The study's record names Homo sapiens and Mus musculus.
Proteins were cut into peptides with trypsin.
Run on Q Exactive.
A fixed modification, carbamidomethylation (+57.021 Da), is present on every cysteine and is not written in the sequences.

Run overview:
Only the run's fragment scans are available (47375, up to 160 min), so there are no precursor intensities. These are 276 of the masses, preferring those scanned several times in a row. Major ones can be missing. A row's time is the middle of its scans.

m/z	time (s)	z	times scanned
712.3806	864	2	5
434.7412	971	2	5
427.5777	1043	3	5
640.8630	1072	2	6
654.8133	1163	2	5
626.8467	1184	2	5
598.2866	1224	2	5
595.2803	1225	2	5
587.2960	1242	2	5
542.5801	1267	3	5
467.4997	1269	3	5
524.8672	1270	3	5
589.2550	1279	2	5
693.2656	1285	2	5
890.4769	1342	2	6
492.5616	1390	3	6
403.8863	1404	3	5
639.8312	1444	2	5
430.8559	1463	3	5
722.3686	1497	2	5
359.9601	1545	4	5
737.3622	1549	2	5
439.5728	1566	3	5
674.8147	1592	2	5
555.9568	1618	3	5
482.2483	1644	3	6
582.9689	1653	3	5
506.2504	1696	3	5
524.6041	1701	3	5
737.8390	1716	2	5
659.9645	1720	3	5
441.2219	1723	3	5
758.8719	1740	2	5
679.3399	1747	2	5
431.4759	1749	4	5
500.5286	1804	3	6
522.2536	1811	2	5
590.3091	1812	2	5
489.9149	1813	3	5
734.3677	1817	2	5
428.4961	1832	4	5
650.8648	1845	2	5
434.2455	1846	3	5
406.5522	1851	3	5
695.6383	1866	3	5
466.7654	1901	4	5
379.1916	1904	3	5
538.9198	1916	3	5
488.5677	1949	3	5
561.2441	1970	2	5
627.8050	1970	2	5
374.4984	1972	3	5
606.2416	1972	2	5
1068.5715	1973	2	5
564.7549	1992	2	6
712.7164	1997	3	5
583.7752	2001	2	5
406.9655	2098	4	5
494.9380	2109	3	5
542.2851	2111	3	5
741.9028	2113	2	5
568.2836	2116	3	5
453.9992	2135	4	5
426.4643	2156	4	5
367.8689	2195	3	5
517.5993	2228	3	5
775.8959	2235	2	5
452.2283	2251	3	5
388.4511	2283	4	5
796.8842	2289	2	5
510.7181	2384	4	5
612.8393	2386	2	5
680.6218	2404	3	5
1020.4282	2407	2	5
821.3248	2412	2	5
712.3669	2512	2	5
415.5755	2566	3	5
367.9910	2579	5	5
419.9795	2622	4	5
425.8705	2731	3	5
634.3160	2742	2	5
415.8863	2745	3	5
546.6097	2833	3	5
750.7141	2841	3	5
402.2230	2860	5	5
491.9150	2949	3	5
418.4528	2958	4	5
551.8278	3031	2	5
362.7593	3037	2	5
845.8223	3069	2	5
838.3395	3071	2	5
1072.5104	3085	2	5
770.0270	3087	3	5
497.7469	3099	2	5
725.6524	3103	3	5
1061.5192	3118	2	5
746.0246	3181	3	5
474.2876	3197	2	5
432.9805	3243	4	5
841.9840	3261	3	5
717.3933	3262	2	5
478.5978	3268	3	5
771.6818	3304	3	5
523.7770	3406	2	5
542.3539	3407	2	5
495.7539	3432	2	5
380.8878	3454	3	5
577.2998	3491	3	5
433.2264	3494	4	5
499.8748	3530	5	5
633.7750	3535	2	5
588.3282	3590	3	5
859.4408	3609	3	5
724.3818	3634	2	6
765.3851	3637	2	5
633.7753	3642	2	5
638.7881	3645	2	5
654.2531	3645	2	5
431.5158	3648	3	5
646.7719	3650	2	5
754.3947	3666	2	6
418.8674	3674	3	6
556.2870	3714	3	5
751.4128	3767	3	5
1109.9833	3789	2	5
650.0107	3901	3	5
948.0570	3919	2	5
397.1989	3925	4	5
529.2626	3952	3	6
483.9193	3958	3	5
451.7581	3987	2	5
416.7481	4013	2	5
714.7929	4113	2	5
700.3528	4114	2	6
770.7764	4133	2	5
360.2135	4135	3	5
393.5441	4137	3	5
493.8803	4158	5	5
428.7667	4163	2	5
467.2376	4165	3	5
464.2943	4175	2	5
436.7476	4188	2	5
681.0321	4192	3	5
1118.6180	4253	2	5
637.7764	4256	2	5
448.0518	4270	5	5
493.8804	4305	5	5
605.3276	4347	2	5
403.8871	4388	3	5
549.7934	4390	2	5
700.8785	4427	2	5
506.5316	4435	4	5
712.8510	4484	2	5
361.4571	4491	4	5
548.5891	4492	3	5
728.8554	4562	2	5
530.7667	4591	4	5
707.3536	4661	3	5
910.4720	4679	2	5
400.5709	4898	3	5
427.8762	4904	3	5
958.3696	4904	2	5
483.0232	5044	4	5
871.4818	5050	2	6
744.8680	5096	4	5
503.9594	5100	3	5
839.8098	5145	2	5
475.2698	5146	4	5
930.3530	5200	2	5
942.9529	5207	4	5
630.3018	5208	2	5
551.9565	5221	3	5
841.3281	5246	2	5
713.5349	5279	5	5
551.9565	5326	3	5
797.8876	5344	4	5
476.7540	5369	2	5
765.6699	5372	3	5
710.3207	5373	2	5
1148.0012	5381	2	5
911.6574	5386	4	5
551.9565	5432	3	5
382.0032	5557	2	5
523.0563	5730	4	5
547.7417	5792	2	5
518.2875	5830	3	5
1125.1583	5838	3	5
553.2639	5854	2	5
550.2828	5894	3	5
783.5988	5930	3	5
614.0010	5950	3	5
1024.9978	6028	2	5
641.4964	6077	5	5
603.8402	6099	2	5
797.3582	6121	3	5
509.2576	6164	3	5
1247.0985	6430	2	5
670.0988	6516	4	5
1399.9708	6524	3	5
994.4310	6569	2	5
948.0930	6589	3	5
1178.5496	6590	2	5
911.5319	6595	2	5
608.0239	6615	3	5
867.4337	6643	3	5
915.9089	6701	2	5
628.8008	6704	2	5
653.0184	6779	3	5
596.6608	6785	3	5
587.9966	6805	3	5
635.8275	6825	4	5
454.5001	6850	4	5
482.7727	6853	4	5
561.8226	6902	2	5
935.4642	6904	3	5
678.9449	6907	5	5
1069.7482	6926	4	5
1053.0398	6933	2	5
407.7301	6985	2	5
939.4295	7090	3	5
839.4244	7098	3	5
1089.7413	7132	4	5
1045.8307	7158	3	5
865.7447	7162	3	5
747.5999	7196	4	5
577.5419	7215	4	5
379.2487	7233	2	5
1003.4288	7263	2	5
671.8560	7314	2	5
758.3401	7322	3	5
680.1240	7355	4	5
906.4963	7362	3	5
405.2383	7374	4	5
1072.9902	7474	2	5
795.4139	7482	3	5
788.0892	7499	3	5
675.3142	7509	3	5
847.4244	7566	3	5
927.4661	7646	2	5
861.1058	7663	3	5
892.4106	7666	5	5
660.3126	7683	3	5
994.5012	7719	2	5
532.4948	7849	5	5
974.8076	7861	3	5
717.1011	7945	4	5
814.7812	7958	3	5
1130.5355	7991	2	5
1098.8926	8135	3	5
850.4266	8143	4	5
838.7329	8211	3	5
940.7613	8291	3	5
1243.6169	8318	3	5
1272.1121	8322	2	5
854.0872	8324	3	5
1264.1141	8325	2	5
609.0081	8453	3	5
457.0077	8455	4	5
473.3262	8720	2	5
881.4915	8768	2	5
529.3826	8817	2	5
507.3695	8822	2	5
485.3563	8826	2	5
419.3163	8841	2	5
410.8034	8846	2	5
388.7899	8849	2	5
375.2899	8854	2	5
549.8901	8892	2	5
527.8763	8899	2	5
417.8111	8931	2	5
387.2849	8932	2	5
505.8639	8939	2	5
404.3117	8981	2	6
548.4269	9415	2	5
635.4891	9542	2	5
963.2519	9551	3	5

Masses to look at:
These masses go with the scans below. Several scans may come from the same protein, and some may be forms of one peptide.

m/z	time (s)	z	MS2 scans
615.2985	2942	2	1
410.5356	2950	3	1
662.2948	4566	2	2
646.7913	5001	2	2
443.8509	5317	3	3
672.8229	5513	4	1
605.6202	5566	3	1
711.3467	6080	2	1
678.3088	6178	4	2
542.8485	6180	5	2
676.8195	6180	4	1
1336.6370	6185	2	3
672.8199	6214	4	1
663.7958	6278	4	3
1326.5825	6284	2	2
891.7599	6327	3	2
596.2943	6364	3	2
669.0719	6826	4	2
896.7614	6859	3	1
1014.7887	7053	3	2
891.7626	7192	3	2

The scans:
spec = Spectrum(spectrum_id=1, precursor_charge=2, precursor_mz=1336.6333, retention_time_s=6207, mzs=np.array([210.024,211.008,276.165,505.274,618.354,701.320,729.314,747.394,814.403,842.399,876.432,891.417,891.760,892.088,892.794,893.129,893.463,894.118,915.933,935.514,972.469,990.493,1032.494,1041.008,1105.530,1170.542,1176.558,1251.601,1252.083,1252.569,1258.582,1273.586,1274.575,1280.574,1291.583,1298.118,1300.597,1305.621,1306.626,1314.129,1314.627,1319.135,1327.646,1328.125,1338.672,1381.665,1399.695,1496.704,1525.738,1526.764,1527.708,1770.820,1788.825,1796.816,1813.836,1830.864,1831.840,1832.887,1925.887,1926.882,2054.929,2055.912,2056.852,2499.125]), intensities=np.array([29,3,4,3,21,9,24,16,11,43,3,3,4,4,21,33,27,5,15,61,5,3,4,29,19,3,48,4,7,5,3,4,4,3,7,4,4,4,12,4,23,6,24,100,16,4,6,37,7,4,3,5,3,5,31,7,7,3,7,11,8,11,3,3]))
What each peak is:
276.165: y(2) +TR
505.274: y(4) +QT
618.354: y(5) +L
747.394: y(6) +E
876.432: y(7) +E
990.493: y(8) +N
1176.558: y(9) +W
1291.583: y(10) +D
1830.864: y(15)
915.933: y(15)++
972.469: y(16)++ +I
1041.008: y(17)++ +H
1105.530: y(18)++ +E
729.314: b(6)
842.399: b(7) +I
1381.665: b(12)
1496.704: b(13) +D
1796.816: b(15) +WN
1925.887: b(16) +E
2054.929: b(17) +E
1273.586: y(10)-H2O
1274.575: y(10)-NH3
1813.836: y(15)-NH3
1032.494: y(17)-NH3++
701.320: a(6)
814.403: a(7)
1327.646: prec-H2O++
1328.125: prec-NH3++
1926.882: b(16) isotope
Candidate peptides:
- LGYEEHIPGQTRDWNEELQTTR - 99%

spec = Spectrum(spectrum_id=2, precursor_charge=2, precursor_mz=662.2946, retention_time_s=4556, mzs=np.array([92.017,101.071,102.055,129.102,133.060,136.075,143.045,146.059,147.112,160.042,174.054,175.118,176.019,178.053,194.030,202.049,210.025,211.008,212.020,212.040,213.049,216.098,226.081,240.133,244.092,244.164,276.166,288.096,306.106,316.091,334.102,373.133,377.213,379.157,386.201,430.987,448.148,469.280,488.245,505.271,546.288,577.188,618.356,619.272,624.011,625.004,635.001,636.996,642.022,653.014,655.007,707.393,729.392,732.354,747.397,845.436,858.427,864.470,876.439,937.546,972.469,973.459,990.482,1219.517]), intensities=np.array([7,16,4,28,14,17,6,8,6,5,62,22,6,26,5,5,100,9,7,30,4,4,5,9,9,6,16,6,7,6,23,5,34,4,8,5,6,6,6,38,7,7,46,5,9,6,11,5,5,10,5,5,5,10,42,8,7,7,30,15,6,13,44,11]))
Against scan 1, this peptide measures about 1348.68 Da lighter. The peaks in common include that scan's y(2), y(4), y(5), y(6), y(7) and y(8). Moved by the same mass: that scan's b(15) to 448.148 (b(3) here).
What each peak is:
175.118: y(1) +R
276.166: y(2) +T
377.213: y(3) +T
505.271: y(4) +Q
618.356: y(5) +L
747.397: y(6) +E
876.439: y(7) +E
990.482: y(8) +N
334.102: b(2) +DW(diox)
448.148: b(3) +N
577.188: b(4) +E
488.245: y(4)-NH3
729.392: y(6)-H2O
858.427: y(7)-H2O
972.469: y(8)-H2O
973.459: y(8)-NH3
316.091: b(2)-H2O
306.106: a(2)
373.133: int(NEE)
101.071: immonium Q
102.055: immonium E
Candidate peptides:
- DW(diox)NEELQTTR - 90%

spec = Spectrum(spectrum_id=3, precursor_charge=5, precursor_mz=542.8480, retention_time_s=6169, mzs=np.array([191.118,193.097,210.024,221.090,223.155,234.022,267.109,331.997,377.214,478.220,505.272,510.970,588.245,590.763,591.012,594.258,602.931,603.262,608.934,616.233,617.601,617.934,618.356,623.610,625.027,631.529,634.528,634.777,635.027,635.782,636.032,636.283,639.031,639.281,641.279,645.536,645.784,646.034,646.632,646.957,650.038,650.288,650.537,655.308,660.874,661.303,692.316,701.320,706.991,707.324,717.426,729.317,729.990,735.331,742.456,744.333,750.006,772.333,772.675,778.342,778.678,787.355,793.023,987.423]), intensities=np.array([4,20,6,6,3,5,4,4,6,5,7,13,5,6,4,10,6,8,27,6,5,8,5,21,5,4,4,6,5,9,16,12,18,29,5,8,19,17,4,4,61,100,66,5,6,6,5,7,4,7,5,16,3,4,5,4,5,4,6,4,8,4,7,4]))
What each peak is:
377.214: y(3) +TTR
505.272: y(4) +Q
618.356: y(5) +L
623.610: y(15)+++
661.303: y(16)+++ +I
706.991: y(17)+++ +H
750.006: y(18)+++ +E
793.023: y(19)+++ +E
729.317: b(6)
778.678: b(19)+++
701.320: a(6)
707.324: y(17)+++ isotope
Candidate peptides:
- LGYEEHIPGQTRDWNEELQTTR, carrying a calcium ion in place of two protons (+37.947 Da) at an undetermined site - 40%

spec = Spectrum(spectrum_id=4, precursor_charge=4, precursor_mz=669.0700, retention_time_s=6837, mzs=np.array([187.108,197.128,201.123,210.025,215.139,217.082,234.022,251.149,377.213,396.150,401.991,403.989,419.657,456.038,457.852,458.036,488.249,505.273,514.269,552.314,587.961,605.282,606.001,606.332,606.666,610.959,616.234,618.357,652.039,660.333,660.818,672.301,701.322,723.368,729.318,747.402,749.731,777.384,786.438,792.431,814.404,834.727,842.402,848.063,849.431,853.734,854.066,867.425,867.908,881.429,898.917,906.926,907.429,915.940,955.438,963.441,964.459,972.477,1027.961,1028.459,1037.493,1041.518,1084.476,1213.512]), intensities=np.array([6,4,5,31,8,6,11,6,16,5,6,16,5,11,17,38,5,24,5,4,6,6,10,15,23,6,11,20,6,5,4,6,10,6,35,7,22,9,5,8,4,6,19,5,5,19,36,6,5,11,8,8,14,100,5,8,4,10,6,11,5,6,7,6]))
What each peak is:
377.213: y(3) +TTR
505.273: y(4) +Q
618.357: y(5) +L
747.402: y(6) +E
915.940: y(15)++
610.959: y(15)+++
972.477: y(16)++ +I
834.727: y(20)+++
853.734: y(21)+++ +G
729.318: b(6)
842.402: b(7) +I
898.917: b(15)++
963.441: b(16)++ +E
1027.961: b(17)++ +E
488.249: y(4)-NH3
906.926: y(15)-H2O++
907.429: y(15)-NH3++
701.322: a(6)
814.404: a(7)
251.149: int(HI)
396.150: int(EEH)
854.066: y(21)+++ isotope
1028.459: b(17)++ isotope
Candidate peptides:
- LGYEEHIPGQTRDWNEELQTTR as its M+1 isotope - 90%

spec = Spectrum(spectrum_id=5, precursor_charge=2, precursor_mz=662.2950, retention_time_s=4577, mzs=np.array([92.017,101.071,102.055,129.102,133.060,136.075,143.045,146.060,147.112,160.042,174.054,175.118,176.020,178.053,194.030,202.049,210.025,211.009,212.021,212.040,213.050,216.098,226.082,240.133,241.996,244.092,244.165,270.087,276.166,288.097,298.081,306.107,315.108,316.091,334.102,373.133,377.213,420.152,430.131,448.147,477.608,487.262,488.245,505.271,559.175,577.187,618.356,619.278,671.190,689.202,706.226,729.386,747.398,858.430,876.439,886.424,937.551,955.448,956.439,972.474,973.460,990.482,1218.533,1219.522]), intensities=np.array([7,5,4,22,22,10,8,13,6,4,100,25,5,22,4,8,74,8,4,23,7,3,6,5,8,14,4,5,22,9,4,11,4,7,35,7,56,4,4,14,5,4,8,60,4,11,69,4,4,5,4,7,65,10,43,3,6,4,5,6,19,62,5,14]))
Same precursor as scan 2 and at about the same time. Recurring here: that scan's y(1), y(2), y(3), y(4), y(5), y(6), y(7) and y(8).
What each peak is:
175.118: y(1) +R
276.166: y(2) +T
377.213: y(3) +T
505.271: y(4) +Q
618.356: y(5) +L
747.398: y(6) +E
876.439: y(7) +E
990.482: y(8) +N
334.102: b(2) +DW(diox)
448.147: b(3) +N
577.187: b(4) +E
706.226: b(5) +E
487.262: y(4)-H2O
488.245: y(4)-NH3
729.386: y(6)-H2O
858.430: y(7)-H2O
972.474: y(8)-H2O
973.460: y(8)-NH3
316.091: b(2)-H2O
430.131: b(3)-H2O
559.175: b(4)-H2O
689.202: b(5)-NH3
306.107: a(2)
420.152: a(3)
216.098: int(NE-CO)
226.082: int(NE-H2O)
244.092: int(NE)
373.133: int(NEE)
101.071: immonium Q
102.055: immonium E
Candidate peptides:
- DW(diox)NEELQTTR - 90%

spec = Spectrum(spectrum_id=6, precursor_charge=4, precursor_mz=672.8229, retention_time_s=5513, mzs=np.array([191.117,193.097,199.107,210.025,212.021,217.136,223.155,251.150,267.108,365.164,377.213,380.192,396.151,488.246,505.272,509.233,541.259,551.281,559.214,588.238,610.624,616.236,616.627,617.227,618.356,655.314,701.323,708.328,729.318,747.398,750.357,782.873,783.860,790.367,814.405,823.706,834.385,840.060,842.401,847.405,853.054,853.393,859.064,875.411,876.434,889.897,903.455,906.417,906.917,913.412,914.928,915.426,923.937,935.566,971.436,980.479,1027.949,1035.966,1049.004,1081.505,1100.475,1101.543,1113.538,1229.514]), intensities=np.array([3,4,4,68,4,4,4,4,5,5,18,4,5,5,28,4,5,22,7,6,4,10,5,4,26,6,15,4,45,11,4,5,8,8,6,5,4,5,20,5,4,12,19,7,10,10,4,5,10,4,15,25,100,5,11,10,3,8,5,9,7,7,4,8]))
Against scan 1, the neutral mass is about 16.01 Da heavier. Shared peaks include that scan's b(6), b(7), y(4), y(5), y(6) and y(7). Shifted by that mass, divided by the ion's charge: that scan's y(15)++ to 923.937, y(16)++ to 980.479, y(17)++ to 1049.004, y(18)++ to 1113.538.
What each peak is:
377.213: y(3) +TTR
505.272: y(4) +Q
618.356: y(5) +L
747.398: y(6) +E
876.434: y(7) +E
782.873: y(12)++
875.411: y(14)++ +GQ
923.937: y(15)++ +P
980.479: y(16)++ +I
1049.004: y(17)++ +H
1113.538: y(18)++ +E
840.060: y(20)+++ +YE
859.064: y(21)+++ +G
729.318: b(6)
365.164: b(6)++
842.401: b(7) +I
906.917: b(15)++
971.436: b(16)++ +E
1035.966: b(17)++ +E
488.246: y(4)-NH3
914.928: y(15)-H2O++
915.426: y(15)-NH3++
701.323: a(6)
814.405: a(7)
223.155: int(HI-CO)
251.150: int(HI)
267.108: int(EH)
380.192: int(EHI)
396.151: int(EEH)
509.233: int(EEHI)
559.214: int(YEEH)
655.314: int(PGQTRD)
Candidate peptides:
- LGYEEHIPGQTRDW(ox)NEELQTTR - 65%

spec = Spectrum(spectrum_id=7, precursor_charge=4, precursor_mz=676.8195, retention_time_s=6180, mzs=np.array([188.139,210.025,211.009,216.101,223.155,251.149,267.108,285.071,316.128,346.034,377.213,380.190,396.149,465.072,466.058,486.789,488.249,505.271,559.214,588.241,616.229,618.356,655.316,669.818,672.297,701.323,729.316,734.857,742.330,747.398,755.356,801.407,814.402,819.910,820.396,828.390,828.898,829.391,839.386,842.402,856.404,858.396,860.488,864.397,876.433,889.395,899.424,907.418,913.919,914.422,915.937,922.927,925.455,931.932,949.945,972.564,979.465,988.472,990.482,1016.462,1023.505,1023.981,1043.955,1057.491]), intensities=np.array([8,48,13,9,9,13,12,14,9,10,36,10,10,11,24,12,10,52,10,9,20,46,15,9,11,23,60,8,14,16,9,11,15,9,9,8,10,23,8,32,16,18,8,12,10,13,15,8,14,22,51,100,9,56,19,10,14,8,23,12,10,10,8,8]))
What each peak is:
377.213: y(3) +TTR
505.271: y(4) +Q
618.356: y(5) +L
747.398: y(6) +E
876.433: y(7) +E
990.482: y(8) +N
931.932: y(15)++
988.472: y(16)++ +I
864.397: y(21)+++
729.316: b(6)
842.402: b(7) +I
1043.955: b(17)++
488.249: y(4)-NH3
922.927: y(15)-H2O++
979.465: y(16)-H2O++
701.323: a(6)
814.402: a(7)
223.155: int(HI-CO)
251.149: int(HI)
267.108: int(EH)
380.190: int(EHI)
396.149: int(EEH)
559.214: int(YEEH)
655.316: int(PGQTRD)
Candidate peptides:
- LGYEEHIPGQTRDW(diox)NEELQTTR - 35%

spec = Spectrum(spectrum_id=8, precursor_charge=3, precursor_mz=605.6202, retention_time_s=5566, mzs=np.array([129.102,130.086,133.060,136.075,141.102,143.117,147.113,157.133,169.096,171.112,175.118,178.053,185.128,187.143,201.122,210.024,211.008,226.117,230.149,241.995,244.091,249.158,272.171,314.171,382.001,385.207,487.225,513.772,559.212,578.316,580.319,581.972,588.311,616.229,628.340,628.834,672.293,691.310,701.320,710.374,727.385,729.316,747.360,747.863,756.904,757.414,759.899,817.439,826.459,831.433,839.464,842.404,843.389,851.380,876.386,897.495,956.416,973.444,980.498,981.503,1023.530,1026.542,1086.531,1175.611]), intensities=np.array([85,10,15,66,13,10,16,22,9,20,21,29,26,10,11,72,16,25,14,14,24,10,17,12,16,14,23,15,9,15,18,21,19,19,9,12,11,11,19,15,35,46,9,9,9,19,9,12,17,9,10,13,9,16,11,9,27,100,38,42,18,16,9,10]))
Compared with scan 1, the neutral mass is about 857.41 Da lighter. The peaks in common include scan 1's b(6) and b(7). Moved by the same mass, divided by the ion's charge: that scan's y(15) to 973.444 (y(8) here), y(15)++ to 487.225 (y(8)++ here).
What each peak is:
133.060: y(1) +N
691.310: y(5)
876.386: y(7) +GQ
973.444: y(8) +P
487.225: y(8)++
1086.531: y(9) +I
851.380: y(14)++
171.112: b(2) +LG
729.316: b(6)
842.404: b(7) +I
956.416: y(8)-NH3
143.117: a(2)
701.320: a(6)
559.212: int(YEEH)
136.075: immonium Y
Candidate peptides:
- LGYEEHIPGQTRDWN - 99%

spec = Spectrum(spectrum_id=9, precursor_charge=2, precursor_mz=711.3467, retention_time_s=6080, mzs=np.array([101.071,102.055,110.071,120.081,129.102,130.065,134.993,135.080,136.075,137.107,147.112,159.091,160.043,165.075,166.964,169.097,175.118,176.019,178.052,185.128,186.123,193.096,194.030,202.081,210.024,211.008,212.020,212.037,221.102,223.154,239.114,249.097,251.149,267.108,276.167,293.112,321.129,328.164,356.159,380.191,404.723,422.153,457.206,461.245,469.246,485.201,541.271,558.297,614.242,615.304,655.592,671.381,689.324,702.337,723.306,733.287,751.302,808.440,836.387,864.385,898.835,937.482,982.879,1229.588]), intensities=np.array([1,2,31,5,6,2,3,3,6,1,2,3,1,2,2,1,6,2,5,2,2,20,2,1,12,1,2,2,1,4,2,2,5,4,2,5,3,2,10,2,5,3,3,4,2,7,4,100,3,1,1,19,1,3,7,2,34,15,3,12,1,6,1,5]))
What each peak is: none
Candidate peptides: no confident match

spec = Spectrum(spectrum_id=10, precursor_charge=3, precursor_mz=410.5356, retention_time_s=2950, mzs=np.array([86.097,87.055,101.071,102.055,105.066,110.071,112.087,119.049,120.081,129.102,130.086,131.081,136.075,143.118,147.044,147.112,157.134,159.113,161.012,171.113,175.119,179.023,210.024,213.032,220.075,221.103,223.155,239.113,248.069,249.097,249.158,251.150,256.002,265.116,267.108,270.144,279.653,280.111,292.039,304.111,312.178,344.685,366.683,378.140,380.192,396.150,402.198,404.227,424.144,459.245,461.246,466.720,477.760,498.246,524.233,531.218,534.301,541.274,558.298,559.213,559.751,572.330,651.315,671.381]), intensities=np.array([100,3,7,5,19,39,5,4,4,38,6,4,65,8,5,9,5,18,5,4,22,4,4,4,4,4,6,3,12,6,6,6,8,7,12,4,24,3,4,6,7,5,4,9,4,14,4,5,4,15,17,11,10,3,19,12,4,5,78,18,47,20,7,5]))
What each peak is:
175.119: y(1) +R
404.227: y(3) +QT
461.246: y(4) +G
558.298: y(5) +P
279.653: y(5)++
671.381: y(6) +I
559.213: b(4)
280.111: b(4)++
541.274: y(5)-NH3
265.116: a(2)
531.218: a(4)
223.155: int(HI-CO)
239.113: int(EH-CO)
249.097: int(EH-H2O)
251.150: int(HI)
267.108: int(EH)
378.140: int(EEH-H2O)
380.192: int(EHI)
396.150: int(EEH)
86.097: immonium L/I
101.071: immonium Q
102.055: immonium E
110.071: immonium H
112.087: immonium R-NH3
136.075: immonium Y
Candidate peptides:
- YEEHIPGQTR - 99%

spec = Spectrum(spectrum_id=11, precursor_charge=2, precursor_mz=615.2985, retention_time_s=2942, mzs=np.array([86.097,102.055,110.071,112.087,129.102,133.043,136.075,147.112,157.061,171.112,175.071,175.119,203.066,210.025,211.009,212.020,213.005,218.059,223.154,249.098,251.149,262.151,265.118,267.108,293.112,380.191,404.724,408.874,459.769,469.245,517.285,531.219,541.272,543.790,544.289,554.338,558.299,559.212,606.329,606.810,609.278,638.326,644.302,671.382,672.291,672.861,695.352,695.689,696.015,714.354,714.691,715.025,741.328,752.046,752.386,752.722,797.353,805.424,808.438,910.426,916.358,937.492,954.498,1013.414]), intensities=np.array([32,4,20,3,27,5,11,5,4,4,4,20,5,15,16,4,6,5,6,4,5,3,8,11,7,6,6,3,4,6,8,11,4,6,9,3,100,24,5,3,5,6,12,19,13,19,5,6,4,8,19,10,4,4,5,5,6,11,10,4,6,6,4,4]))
The same neutral mass as scan 10, in a different charge state and at about the same time. Shared peaks include scan 10's b(4), y(1), y(5) and y(6).
What each peak is:
175.119: y(1) +R
558.299: y(5)
671.382: y(6) +I
808.438: y(7) +H
404.724: y(7)++
469.245: y(8)++ +E
293.112: b(2) +YE
559.212: b(4) +EH
672.291: b(5) +I
541.272: y(5)-NH3
265.118: a(2)
531.219: a(4)
644.302: a(5)
223.154: int(HI-CO)
249.098: int(EH-H2O)
251.149: int(HI)
267.108: int(EH)
380.191: int(EHI)
86.097: immonium L/I
102.055: immonium E
110.071: immonium H
112.087: immonium R-NH3
136.075: immonium Y
Candidate peptides:
- YEEHIPGQTR - 99%

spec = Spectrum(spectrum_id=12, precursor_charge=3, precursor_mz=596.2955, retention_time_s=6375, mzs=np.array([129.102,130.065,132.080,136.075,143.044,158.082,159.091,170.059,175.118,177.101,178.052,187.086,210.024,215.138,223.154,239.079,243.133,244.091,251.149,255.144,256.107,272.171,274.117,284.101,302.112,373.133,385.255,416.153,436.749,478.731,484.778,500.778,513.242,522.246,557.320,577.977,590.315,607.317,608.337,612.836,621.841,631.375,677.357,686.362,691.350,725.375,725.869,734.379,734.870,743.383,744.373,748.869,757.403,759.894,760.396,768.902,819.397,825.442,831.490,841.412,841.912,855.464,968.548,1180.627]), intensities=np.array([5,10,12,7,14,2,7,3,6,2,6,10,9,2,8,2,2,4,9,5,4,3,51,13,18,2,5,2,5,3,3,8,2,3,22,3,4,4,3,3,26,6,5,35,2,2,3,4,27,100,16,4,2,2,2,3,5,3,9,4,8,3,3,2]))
What each peak is:
175.118: y(1) +R
272.171: y(2) +P
385.255: y(3) +L
436.749: y(7)++
500.778: y(8)++ +Q
557.320: y(9)++ +L
621.841: y(10)++ +E
686.362: y(11)++ +E
743.383: y(12)++ +N
302.112: b(2) +DW
416.153: b(3) +N
255.144: y(2)-NH3
855.464: y(7)-NH3
612.836: y(10)-H2O++
677.357: y(11)-H2O++
734.379: y(12)-H2O++
734.870: y(12)-NH3++
284.101: b(2)-H2O
274.117: a(2)
215.138: int(EL-CO)
243.133: int(EL)
244.091: int(NE)
373.133: int(NEE)
159.091: immonium W
Candidate peptides:
- DWNEELQTTRELPR - 99%

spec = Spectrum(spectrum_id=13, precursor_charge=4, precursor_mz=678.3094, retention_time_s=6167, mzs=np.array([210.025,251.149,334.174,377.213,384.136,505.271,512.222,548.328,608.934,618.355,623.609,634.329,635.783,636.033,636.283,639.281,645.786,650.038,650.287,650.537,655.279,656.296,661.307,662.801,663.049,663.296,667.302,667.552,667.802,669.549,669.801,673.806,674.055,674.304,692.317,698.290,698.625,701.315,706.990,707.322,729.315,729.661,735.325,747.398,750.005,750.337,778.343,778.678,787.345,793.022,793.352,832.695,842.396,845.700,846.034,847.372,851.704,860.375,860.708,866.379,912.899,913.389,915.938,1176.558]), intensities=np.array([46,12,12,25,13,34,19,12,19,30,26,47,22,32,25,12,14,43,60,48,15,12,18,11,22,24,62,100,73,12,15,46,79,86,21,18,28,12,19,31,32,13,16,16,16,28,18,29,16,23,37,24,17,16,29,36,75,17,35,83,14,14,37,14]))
Compared with scan 1, this peptide measures about 37.96 Da heavier. Shared peaks include that scan's b(6), b(7), y(4), y(5), y(6) and y(9).
What each peak is:
377.213: y(3) +TTR
505.271: y(4) +Q
618.355: y(5) +L
747.398: y(6) +E
1176.558: y(9) +WNE
623.609: y(15)+++
661.307: y(16)+++ +I
706.990: y(17)+++ +H
750.005: y(18)+++ +E
793.022: y(19)+++ +E
847.372: y(20)+++ +Y
635.783: y(20)++++
866.379: y(21)+++ +G
650.038: y(21)++++
334.174: b(3) +LGY
729.315: b(6) +EEH
842.396: b(7) +I
512.222: b(13)+++
655.279: b(16)+++ +WNE
698.290: b(17)+++ +E
778.678: b(19)+++ +LQ
846.034: b(21)+++ +TT
673.806: prec-H2O++++
674.055: prec-NH3++++
636.033: y(20)++++ isotope
636.283: y(20)++++ 2nd isotope
650.287: y(21)++++ isotope
650.537: y(21)++++ 2nd isotope
674.304: prec-NH3++++ isotope
698.625: b(17)+++ isotope
707.322: y(17)+++ isotope
750.337: y(18)+++ isotope
793.352: y(19)+++ isotope
Candidate peptides:
- LGYEEHIPGQTRDWNEELQTTR with a calcium ion in place of two protons (+37.947 Da); the site is not settled - 90%

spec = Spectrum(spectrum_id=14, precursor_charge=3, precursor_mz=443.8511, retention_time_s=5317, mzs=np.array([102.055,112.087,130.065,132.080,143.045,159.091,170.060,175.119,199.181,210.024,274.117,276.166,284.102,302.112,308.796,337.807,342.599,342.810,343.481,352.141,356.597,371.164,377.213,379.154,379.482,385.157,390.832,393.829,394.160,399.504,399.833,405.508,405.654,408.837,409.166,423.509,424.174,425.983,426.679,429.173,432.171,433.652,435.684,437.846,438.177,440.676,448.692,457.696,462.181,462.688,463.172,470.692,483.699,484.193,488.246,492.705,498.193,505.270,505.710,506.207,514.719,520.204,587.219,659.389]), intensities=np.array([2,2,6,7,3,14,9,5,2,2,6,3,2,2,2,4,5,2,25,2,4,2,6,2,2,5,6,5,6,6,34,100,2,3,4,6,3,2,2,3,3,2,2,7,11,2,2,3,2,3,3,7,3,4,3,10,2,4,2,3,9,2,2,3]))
Relative to scan 5, this peptide measures about 5.96 Da heavier. Recurring here: that scan's y(1), y(2), y(3) and y(4).
What each peak is:
175.119: y(1) +R
276.166: y(2) +T
377.213: y(3) +T
505.270: y(4) +Q
457.696: y(7)++ +EE(ca)L
514.719: y(8)++ +N
343.481: y(8)+++
405.508: y(9)+++ +W
302.112: b(2) +DW
488.246: y(4)-NH3
448.692: y(7)-H2O++
505.710: y(8)-H2O++
506.207: y(8)-NH3++
284.102: b(2)-H2O
274.117: a(2)
437.846: prec-H2O+++
438.177: prec-NH3+++
102.055: immonium E
112.087: immonium R-NH3
159.091: immonium W
Candidate peptides:
- DWNEELQTTR and a calcium ion in place of two protons (+37.947 Da), position not fixed by the fragments - 75%

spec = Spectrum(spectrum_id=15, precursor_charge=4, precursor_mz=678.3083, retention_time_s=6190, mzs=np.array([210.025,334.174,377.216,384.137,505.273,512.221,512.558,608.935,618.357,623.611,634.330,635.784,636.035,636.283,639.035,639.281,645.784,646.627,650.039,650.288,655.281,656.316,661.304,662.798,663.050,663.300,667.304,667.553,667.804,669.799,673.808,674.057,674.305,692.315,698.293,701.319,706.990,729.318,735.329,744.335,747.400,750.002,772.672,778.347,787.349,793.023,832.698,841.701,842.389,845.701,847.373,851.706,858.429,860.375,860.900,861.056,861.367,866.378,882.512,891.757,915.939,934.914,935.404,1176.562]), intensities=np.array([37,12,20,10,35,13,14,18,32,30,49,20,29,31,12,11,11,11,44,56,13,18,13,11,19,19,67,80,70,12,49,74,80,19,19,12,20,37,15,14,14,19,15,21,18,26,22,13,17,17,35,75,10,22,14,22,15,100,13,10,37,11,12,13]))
What each peak is: none
Candidate peptides: none found

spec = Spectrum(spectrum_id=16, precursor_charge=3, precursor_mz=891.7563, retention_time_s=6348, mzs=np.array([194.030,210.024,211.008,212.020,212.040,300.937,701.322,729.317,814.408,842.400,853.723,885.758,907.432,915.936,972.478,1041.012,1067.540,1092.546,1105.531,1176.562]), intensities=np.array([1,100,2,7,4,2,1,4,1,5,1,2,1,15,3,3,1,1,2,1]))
What each peak is: none
Candidate peptides: unidentified

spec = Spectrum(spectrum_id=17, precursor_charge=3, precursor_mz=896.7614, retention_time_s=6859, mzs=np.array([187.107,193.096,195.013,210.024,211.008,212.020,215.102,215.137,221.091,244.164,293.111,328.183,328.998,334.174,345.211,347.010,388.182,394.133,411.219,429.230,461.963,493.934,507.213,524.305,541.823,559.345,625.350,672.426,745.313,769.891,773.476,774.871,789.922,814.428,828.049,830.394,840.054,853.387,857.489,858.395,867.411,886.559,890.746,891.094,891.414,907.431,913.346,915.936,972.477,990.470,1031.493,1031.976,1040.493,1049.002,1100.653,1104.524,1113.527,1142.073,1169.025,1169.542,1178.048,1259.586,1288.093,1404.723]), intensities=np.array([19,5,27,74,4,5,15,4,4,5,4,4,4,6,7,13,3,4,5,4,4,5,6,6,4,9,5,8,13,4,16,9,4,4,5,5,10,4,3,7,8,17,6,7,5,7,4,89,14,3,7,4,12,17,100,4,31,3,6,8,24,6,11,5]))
What each peak is:
774.871: y(12)++
867.411: y(14)++ +GQ
915.936: y(15)++ +P
972.477: y(16)++ +I
1049.002: y(17)++ +H(ox)
1113.527: y(18)++ +E
1178.048: y(19)++ +E
1259.586: y(20)++ +Y
840.054: y(20)+++
1288.093: y(21)++ +G
334.174: b(3) +LGY
745.313: b(6) +EEH(ox)
858.395: b(7) +I
830.394: y(13)-NH3++
907.431: y(15)-NH3++
1040.493: y(17)-NH3++
1104.524: y(18)-H2O++
1169.542: y(19)-NH3++
890.746: prec-H2O+++
Candidate peptides:
- LGYEEH(ox)IPGQTRDWNEELQTTR - 40%

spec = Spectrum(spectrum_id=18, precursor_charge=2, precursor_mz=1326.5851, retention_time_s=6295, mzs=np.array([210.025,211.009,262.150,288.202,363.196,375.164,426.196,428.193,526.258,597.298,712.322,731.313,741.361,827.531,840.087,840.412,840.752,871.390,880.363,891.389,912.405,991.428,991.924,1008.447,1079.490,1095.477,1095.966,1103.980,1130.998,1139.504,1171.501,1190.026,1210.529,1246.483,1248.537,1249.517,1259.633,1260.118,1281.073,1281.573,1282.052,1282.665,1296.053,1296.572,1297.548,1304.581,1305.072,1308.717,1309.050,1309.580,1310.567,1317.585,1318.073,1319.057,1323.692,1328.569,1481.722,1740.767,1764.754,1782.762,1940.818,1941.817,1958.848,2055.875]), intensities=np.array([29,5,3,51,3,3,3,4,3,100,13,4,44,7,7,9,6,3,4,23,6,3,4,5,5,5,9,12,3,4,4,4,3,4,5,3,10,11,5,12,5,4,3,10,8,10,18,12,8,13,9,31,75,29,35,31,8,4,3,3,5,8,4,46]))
What each peak is:
262.150: y(2) +SR
363.196: y(3) +T
526.258: y(4) +Y
597.298: y(5) +A
712.322: y(6) +D
912.405: y(8) +AE
891.389: y(15)++
991.428: y(17)++ +AE
1103.980: y(19)++ +PQ
1139.504: y(20)++ +A
1190.026: y(21)++ +T
375.164: b(3) +SWT
871.390: b(8)
1008.447: b(9) +H
1079.490: b(10) +A
1210.529: b(11) +M
1740.767: b(15)
1940.818: b(17) +AE
2055.875: b(18) +D
1309.580: y(11)-H2O
1310.567: y(11)-NH3
1764.754: y(15)-NH3
1095.477: y(19)-NH3++
1130.998: y(20)-NH3++
428.193: b(4)-H2O
1317.585: prec-H2O++
1318.073: prec-NH3++
426.196: int(PQAE)
991.924: y(17)++ isotope
1941.817: b(17) isotope
Candidate peptides:
- SWTAPQAEHAMDCVRAEDAYTSR - 99%

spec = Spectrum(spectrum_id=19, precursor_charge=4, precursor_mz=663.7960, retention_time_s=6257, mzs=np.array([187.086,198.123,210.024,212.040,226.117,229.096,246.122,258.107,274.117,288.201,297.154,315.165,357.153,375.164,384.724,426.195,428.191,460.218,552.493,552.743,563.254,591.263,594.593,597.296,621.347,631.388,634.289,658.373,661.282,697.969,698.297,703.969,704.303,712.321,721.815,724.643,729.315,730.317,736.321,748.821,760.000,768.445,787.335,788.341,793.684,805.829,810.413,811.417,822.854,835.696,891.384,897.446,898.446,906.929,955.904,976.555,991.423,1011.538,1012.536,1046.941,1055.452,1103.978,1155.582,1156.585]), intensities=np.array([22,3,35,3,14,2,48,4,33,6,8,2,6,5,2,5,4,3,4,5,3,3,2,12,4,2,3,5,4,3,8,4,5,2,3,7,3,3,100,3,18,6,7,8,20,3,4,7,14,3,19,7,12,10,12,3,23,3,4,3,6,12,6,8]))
The same neutral mass as scan 18, in a different charge state. Recurring here: scan 18's b(3), y(5), y(6), y(15)++, y(17)++ and y(19)++.
What each peak is:
597.296: y(5)
712.321: y(6) +D
721.815: y(12)++
787.335: y(13)++ +M
822.854: y(14)++ +A
891.384: y(15)++ +H
594.593: y(15)+++
955.904: y(16)++ +E
991.423: y(17)++ +A
661.282: y(17)+++
1055.452: y(18)++ +Q
703.969: y(18)+++
1103.978: y(19)++ +P
736.321: y(19)+++
760.000: y(20)+++ +A
793.684: y(21)+++ +T
274.117: b(2) +SW
375.164: b(3) +T
1046.941: y(18)-NH3++
357.153: b(3)-H2O
428.191: b(4)-H2O
246.122: a(2)
198.123: int(PQ-CO)
226.117: int(PQ)
297.154: int(APQ)
426.195: int(PQAE)
563.254: int(PQAEH)
634.289: int(PQAEHA)
704.303: y(18)+++ isotope
Candidate peptides:
- SWTAPQAEHAMDCVRAEDAYTSR - 99%

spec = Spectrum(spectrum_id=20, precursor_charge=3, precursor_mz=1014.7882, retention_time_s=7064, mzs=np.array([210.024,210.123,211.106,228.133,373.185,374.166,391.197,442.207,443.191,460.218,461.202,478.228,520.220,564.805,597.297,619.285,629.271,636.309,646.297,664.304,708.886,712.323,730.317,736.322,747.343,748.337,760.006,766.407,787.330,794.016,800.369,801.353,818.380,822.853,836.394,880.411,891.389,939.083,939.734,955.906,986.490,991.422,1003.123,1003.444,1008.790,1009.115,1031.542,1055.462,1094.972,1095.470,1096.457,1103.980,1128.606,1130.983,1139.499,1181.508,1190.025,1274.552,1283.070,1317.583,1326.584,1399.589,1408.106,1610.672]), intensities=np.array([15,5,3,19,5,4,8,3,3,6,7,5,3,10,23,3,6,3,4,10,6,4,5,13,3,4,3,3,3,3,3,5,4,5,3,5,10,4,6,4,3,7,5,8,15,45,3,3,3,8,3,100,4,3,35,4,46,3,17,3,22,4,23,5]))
Relative to scan 18, the neutral mass is about 390.19 Da heavier. Shared peaks include scan 18's y(5), y(6), y(15)++, y(17)++, y(19)++, y(20)++ and y(21)++.
What each peak is:
597.297: y(5)
712.323: y(6) +D
787.330: y(13)++
822.853: y(14)++ +A
891.389: y(15)++ +H
955.906: y(16)++ +E
991.422: y(17)++ +A
1055.462: y(18)++ +Q
1103.980: y(19)++ +P
1139.499: y(20)++ +A
1190.025: y(21)++ +T
1283.070: y(22)++ +W
1326.584: y(23)++ +S
1408.106: y(24)++ +Y
228.133: b(2) +QV
391.197: b(3) +Y
478.228: b(4) +S
664.304: b(5) +W
836.394: b(7) +TA
1094.972: y(19)-H2O++
1095.470: y(19)-NH3++
1130.983: y(20)-NH3++
1181.508: y(21)-NH3++
1274.552: y(22)-NH3++
1317.583: y(23)-H2O++
1399.589: y(24)-NH3++
210.123: b(2)-H2O
211.106: b(2)-NH3
373.185: b(3)-H2O
374.166: b(3)-NH3
460.218: b(4)-H2O
461.202: b(4)-NH3
646.297: b(5)-H2O
747.343: b(6)-H2O
748.337: b(6)-NH3
818.380: b(7)-H2O
636.309: a(5)
1008.790: prec-H2O+++
1009.115: prec-NH3+++
Candidate peptides:
- QVYSWTAPQAEHAMDCVRAEDAYTSR - 99%

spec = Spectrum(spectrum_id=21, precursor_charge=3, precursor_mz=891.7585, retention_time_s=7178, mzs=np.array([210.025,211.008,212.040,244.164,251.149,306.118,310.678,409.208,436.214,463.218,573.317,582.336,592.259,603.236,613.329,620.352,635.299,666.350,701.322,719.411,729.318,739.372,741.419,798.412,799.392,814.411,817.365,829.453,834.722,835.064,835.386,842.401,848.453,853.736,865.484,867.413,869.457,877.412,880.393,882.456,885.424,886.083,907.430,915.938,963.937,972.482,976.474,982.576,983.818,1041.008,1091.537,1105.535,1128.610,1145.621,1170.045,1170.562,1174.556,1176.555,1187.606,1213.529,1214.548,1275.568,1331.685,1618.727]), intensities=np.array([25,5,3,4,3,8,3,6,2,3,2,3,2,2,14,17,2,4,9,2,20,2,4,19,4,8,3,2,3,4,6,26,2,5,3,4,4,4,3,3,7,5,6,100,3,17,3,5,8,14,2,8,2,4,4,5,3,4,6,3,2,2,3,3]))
What each peak is:
1176.555: y(9)
867.413: y(14)++
915.938: y(15)++ +P
972.482: y(16)++ +I
1041.008: y(17)++ +H
1105.535: y(18)++ +E
1170.045: y(19)++ +E
834.722: y(20)+++ +Y
853.736: y(21)+++ +G
463.218: b(4)
592.259: b(5) +E
729.318: b(6) +H
842.401: b(7) +I
907.430: y(15)-NH3++
701.322: a(6)
814.411: a(7)
885.424: prec-H2O+++
251.149: int(HI)
Candidate peptides:
- LGYEEHIPGQTRDWNEELQTTR as its M+1 isotope - 40%

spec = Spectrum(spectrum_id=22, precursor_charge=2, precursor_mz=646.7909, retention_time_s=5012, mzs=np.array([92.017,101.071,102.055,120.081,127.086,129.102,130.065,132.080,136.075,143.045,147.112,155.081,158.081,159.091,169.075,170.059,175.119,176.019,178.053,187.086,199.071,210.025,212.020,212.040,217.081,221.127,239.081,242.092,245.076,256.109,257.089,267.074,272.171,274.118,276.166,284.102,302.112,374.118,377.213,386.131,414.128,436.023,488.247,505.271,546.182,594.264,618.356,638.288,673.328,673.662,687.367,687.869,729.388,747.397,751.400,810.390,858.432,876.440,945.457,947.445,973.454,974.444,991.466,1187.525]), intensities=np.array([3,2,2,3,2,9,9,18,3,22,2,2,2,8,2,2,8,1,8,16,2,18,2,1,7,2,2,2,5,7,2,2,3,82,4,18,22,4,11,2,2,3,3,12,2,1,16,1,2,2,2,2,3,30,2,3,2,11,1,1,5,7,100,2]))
Compared with scan 2, the neutral mass is about 31.01 Da lighter. The peaks in common include that scan's y(1), y(2), y(3), y(4), y(5), y(6) and y(7). Moved by the same mass: scan 2's b(4) to 546.182.
What each peak is:
175.119: y(1) +R
276.166: y(2) +T
377.213: y(3) +T
505.271: y(4) +Q
618.356: y(5) +L
747.397: y(6) +E
876.440: y(7) +E
991.466: y(8) +N(deam)
302.112: b(2) +DW
546.182: b(4) +N(deam)E
488.247: y(4)-NH3
729.388: y(6)-H2O
858.432: y(7)-H2O
973.454: y(8)-H2O
974.444: y(8)-NH3
284.102: b(2)-H2O
274.118: a(2)
217.081: int(N(deam)E-CO)
245.076: int(N(deam)E)
374.118: int(N(deam)EE)
101.071: immonium Q
102.055: immonium E
159.091: immonium W
Candidate peptides:
- DWN(deam)EELQTTR - 99%

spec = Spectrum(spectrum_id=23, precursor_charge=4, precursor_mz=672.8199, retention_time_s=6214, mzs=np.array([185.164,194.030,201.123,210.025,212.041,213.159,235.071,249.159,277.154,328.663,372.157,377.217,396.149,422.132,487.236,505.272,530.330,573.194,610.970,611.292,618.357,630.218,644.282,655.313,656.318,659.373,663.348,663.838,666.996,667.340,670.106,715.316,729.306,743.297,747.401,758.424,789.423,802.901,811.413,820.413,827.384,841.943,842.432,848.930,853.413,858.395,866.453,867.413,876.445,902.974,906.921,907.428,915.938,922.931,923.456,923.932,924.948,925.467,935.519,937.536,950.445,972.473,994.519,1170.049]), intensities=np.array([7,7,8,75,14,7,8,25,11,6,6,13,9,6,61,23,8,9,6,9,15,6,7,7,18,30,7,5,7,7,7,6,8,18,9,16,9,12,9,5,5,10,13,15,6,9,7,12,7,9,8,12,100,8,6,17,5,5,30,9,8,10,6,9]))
What each peak is:
377.217: y(3) +TTR
505.272: y(4) +Q
618.357: y(5) +L
747.401: y(6) +E
876.445: y(7) +E
867.413: y(14)++
915.938: y(15)++ +P
610.970: y(15)+++
972.473: y(16)++ +I
858.395: b(7)
906.921: b(15)++
487.236: y(8)-NH3++
907.428: y(15)-NH3++
655.313: int(PGQTRD)
Candidate peptides:
- LGYEEH(ox)IPGQTRDWNEELQTTR - 30%
- LGYEEHIP(ox)GQTRDWNEELQTTR - 5%
Localization is not certain.

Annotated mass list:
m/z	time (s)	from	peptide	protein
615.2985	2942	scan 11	YEEHIPGQTR	Cluh
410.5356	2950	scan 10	YEEHIPGQTR	Cluh
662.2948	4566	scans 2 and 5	DW(diox)NEELQTTR	Cluh
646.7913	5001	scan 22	DWN(deam)EELQTTR	Cluh
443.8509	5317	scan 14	DWNEELQTTR and a calcium ion in place of two protons (+37.947 Da), position not fixed by the fragments (uncertain)	Cluh, if the peptide is right
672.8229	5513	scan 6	LGYEEHIPGQTRDW(ox)NEELQTTR (uncertain)	Cluh, if the peptide is right
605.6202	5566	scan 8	LGYEEHIPGQTRDWN	Cluh
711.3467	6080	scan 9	unknown	-
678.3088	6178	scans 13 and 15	LGYEEHIPGQTRDWNEELQTTR with a calcium ion in place of two protons (+37.947 Da) (unlocalised)	Cluh
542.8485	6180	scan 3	LGYEEHIPGQTRDWNEELQTTR with a calcium ion in place of two protons (+37.947 Da) (unlocalised) (only a guess)	Cluh, if the peptide is right
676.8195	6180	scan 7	LGYEEHIPGQTRDW(diox)NEELQTTR (only a guess)	Cluh, if the peptide is right
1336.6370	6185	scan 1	LGYEEHIPGQTRDWNEELQTTR	Cluh
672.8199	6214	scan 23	LGYEEH(ox)IPGQTRDWNEELQTTR (only a guess)	Cluh, if the peptide is right
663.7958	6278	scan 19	SWTAPQAEHAMDCVRAEDAYTSR	Cluh
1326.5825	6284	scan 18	SWTAPQAEHAMDCVRAEDAYTSR	Cluh
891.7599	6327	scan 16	unknown	-
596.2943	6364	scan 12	DWNEELQTTRELPR	Cluh
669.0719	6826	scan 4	LGYEEHIPGQTRDWNEELQTTR as its M+1 isotope	Cluh
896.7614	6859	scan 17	LGYEEH(ox)IPGQTRDWNEELQTTR (only a guess)	Cluh, if the peptide is right
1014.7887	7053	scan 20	QVYSWTAPQAEHAMDCVRAEDAYTSR	Cluh
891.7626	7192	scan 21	LGYEEHIPGQTRDWNEELQTTR as its M+1 isotope (only a guess)	Cluh, if the peptide is right

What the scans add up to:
- Scans 1, 2, 4, 5, 8, 10, 11, 12, 13, 18, 19, 20 and 22: 7 peptides of Clustered mitochondria protein homolog (Cluh, Q5SW19, Mus musculus). These scans cover residues 318-369 of its 1315 residues. Scans 3, 6, 7, 14, 17, 21 and 23 may belong here too.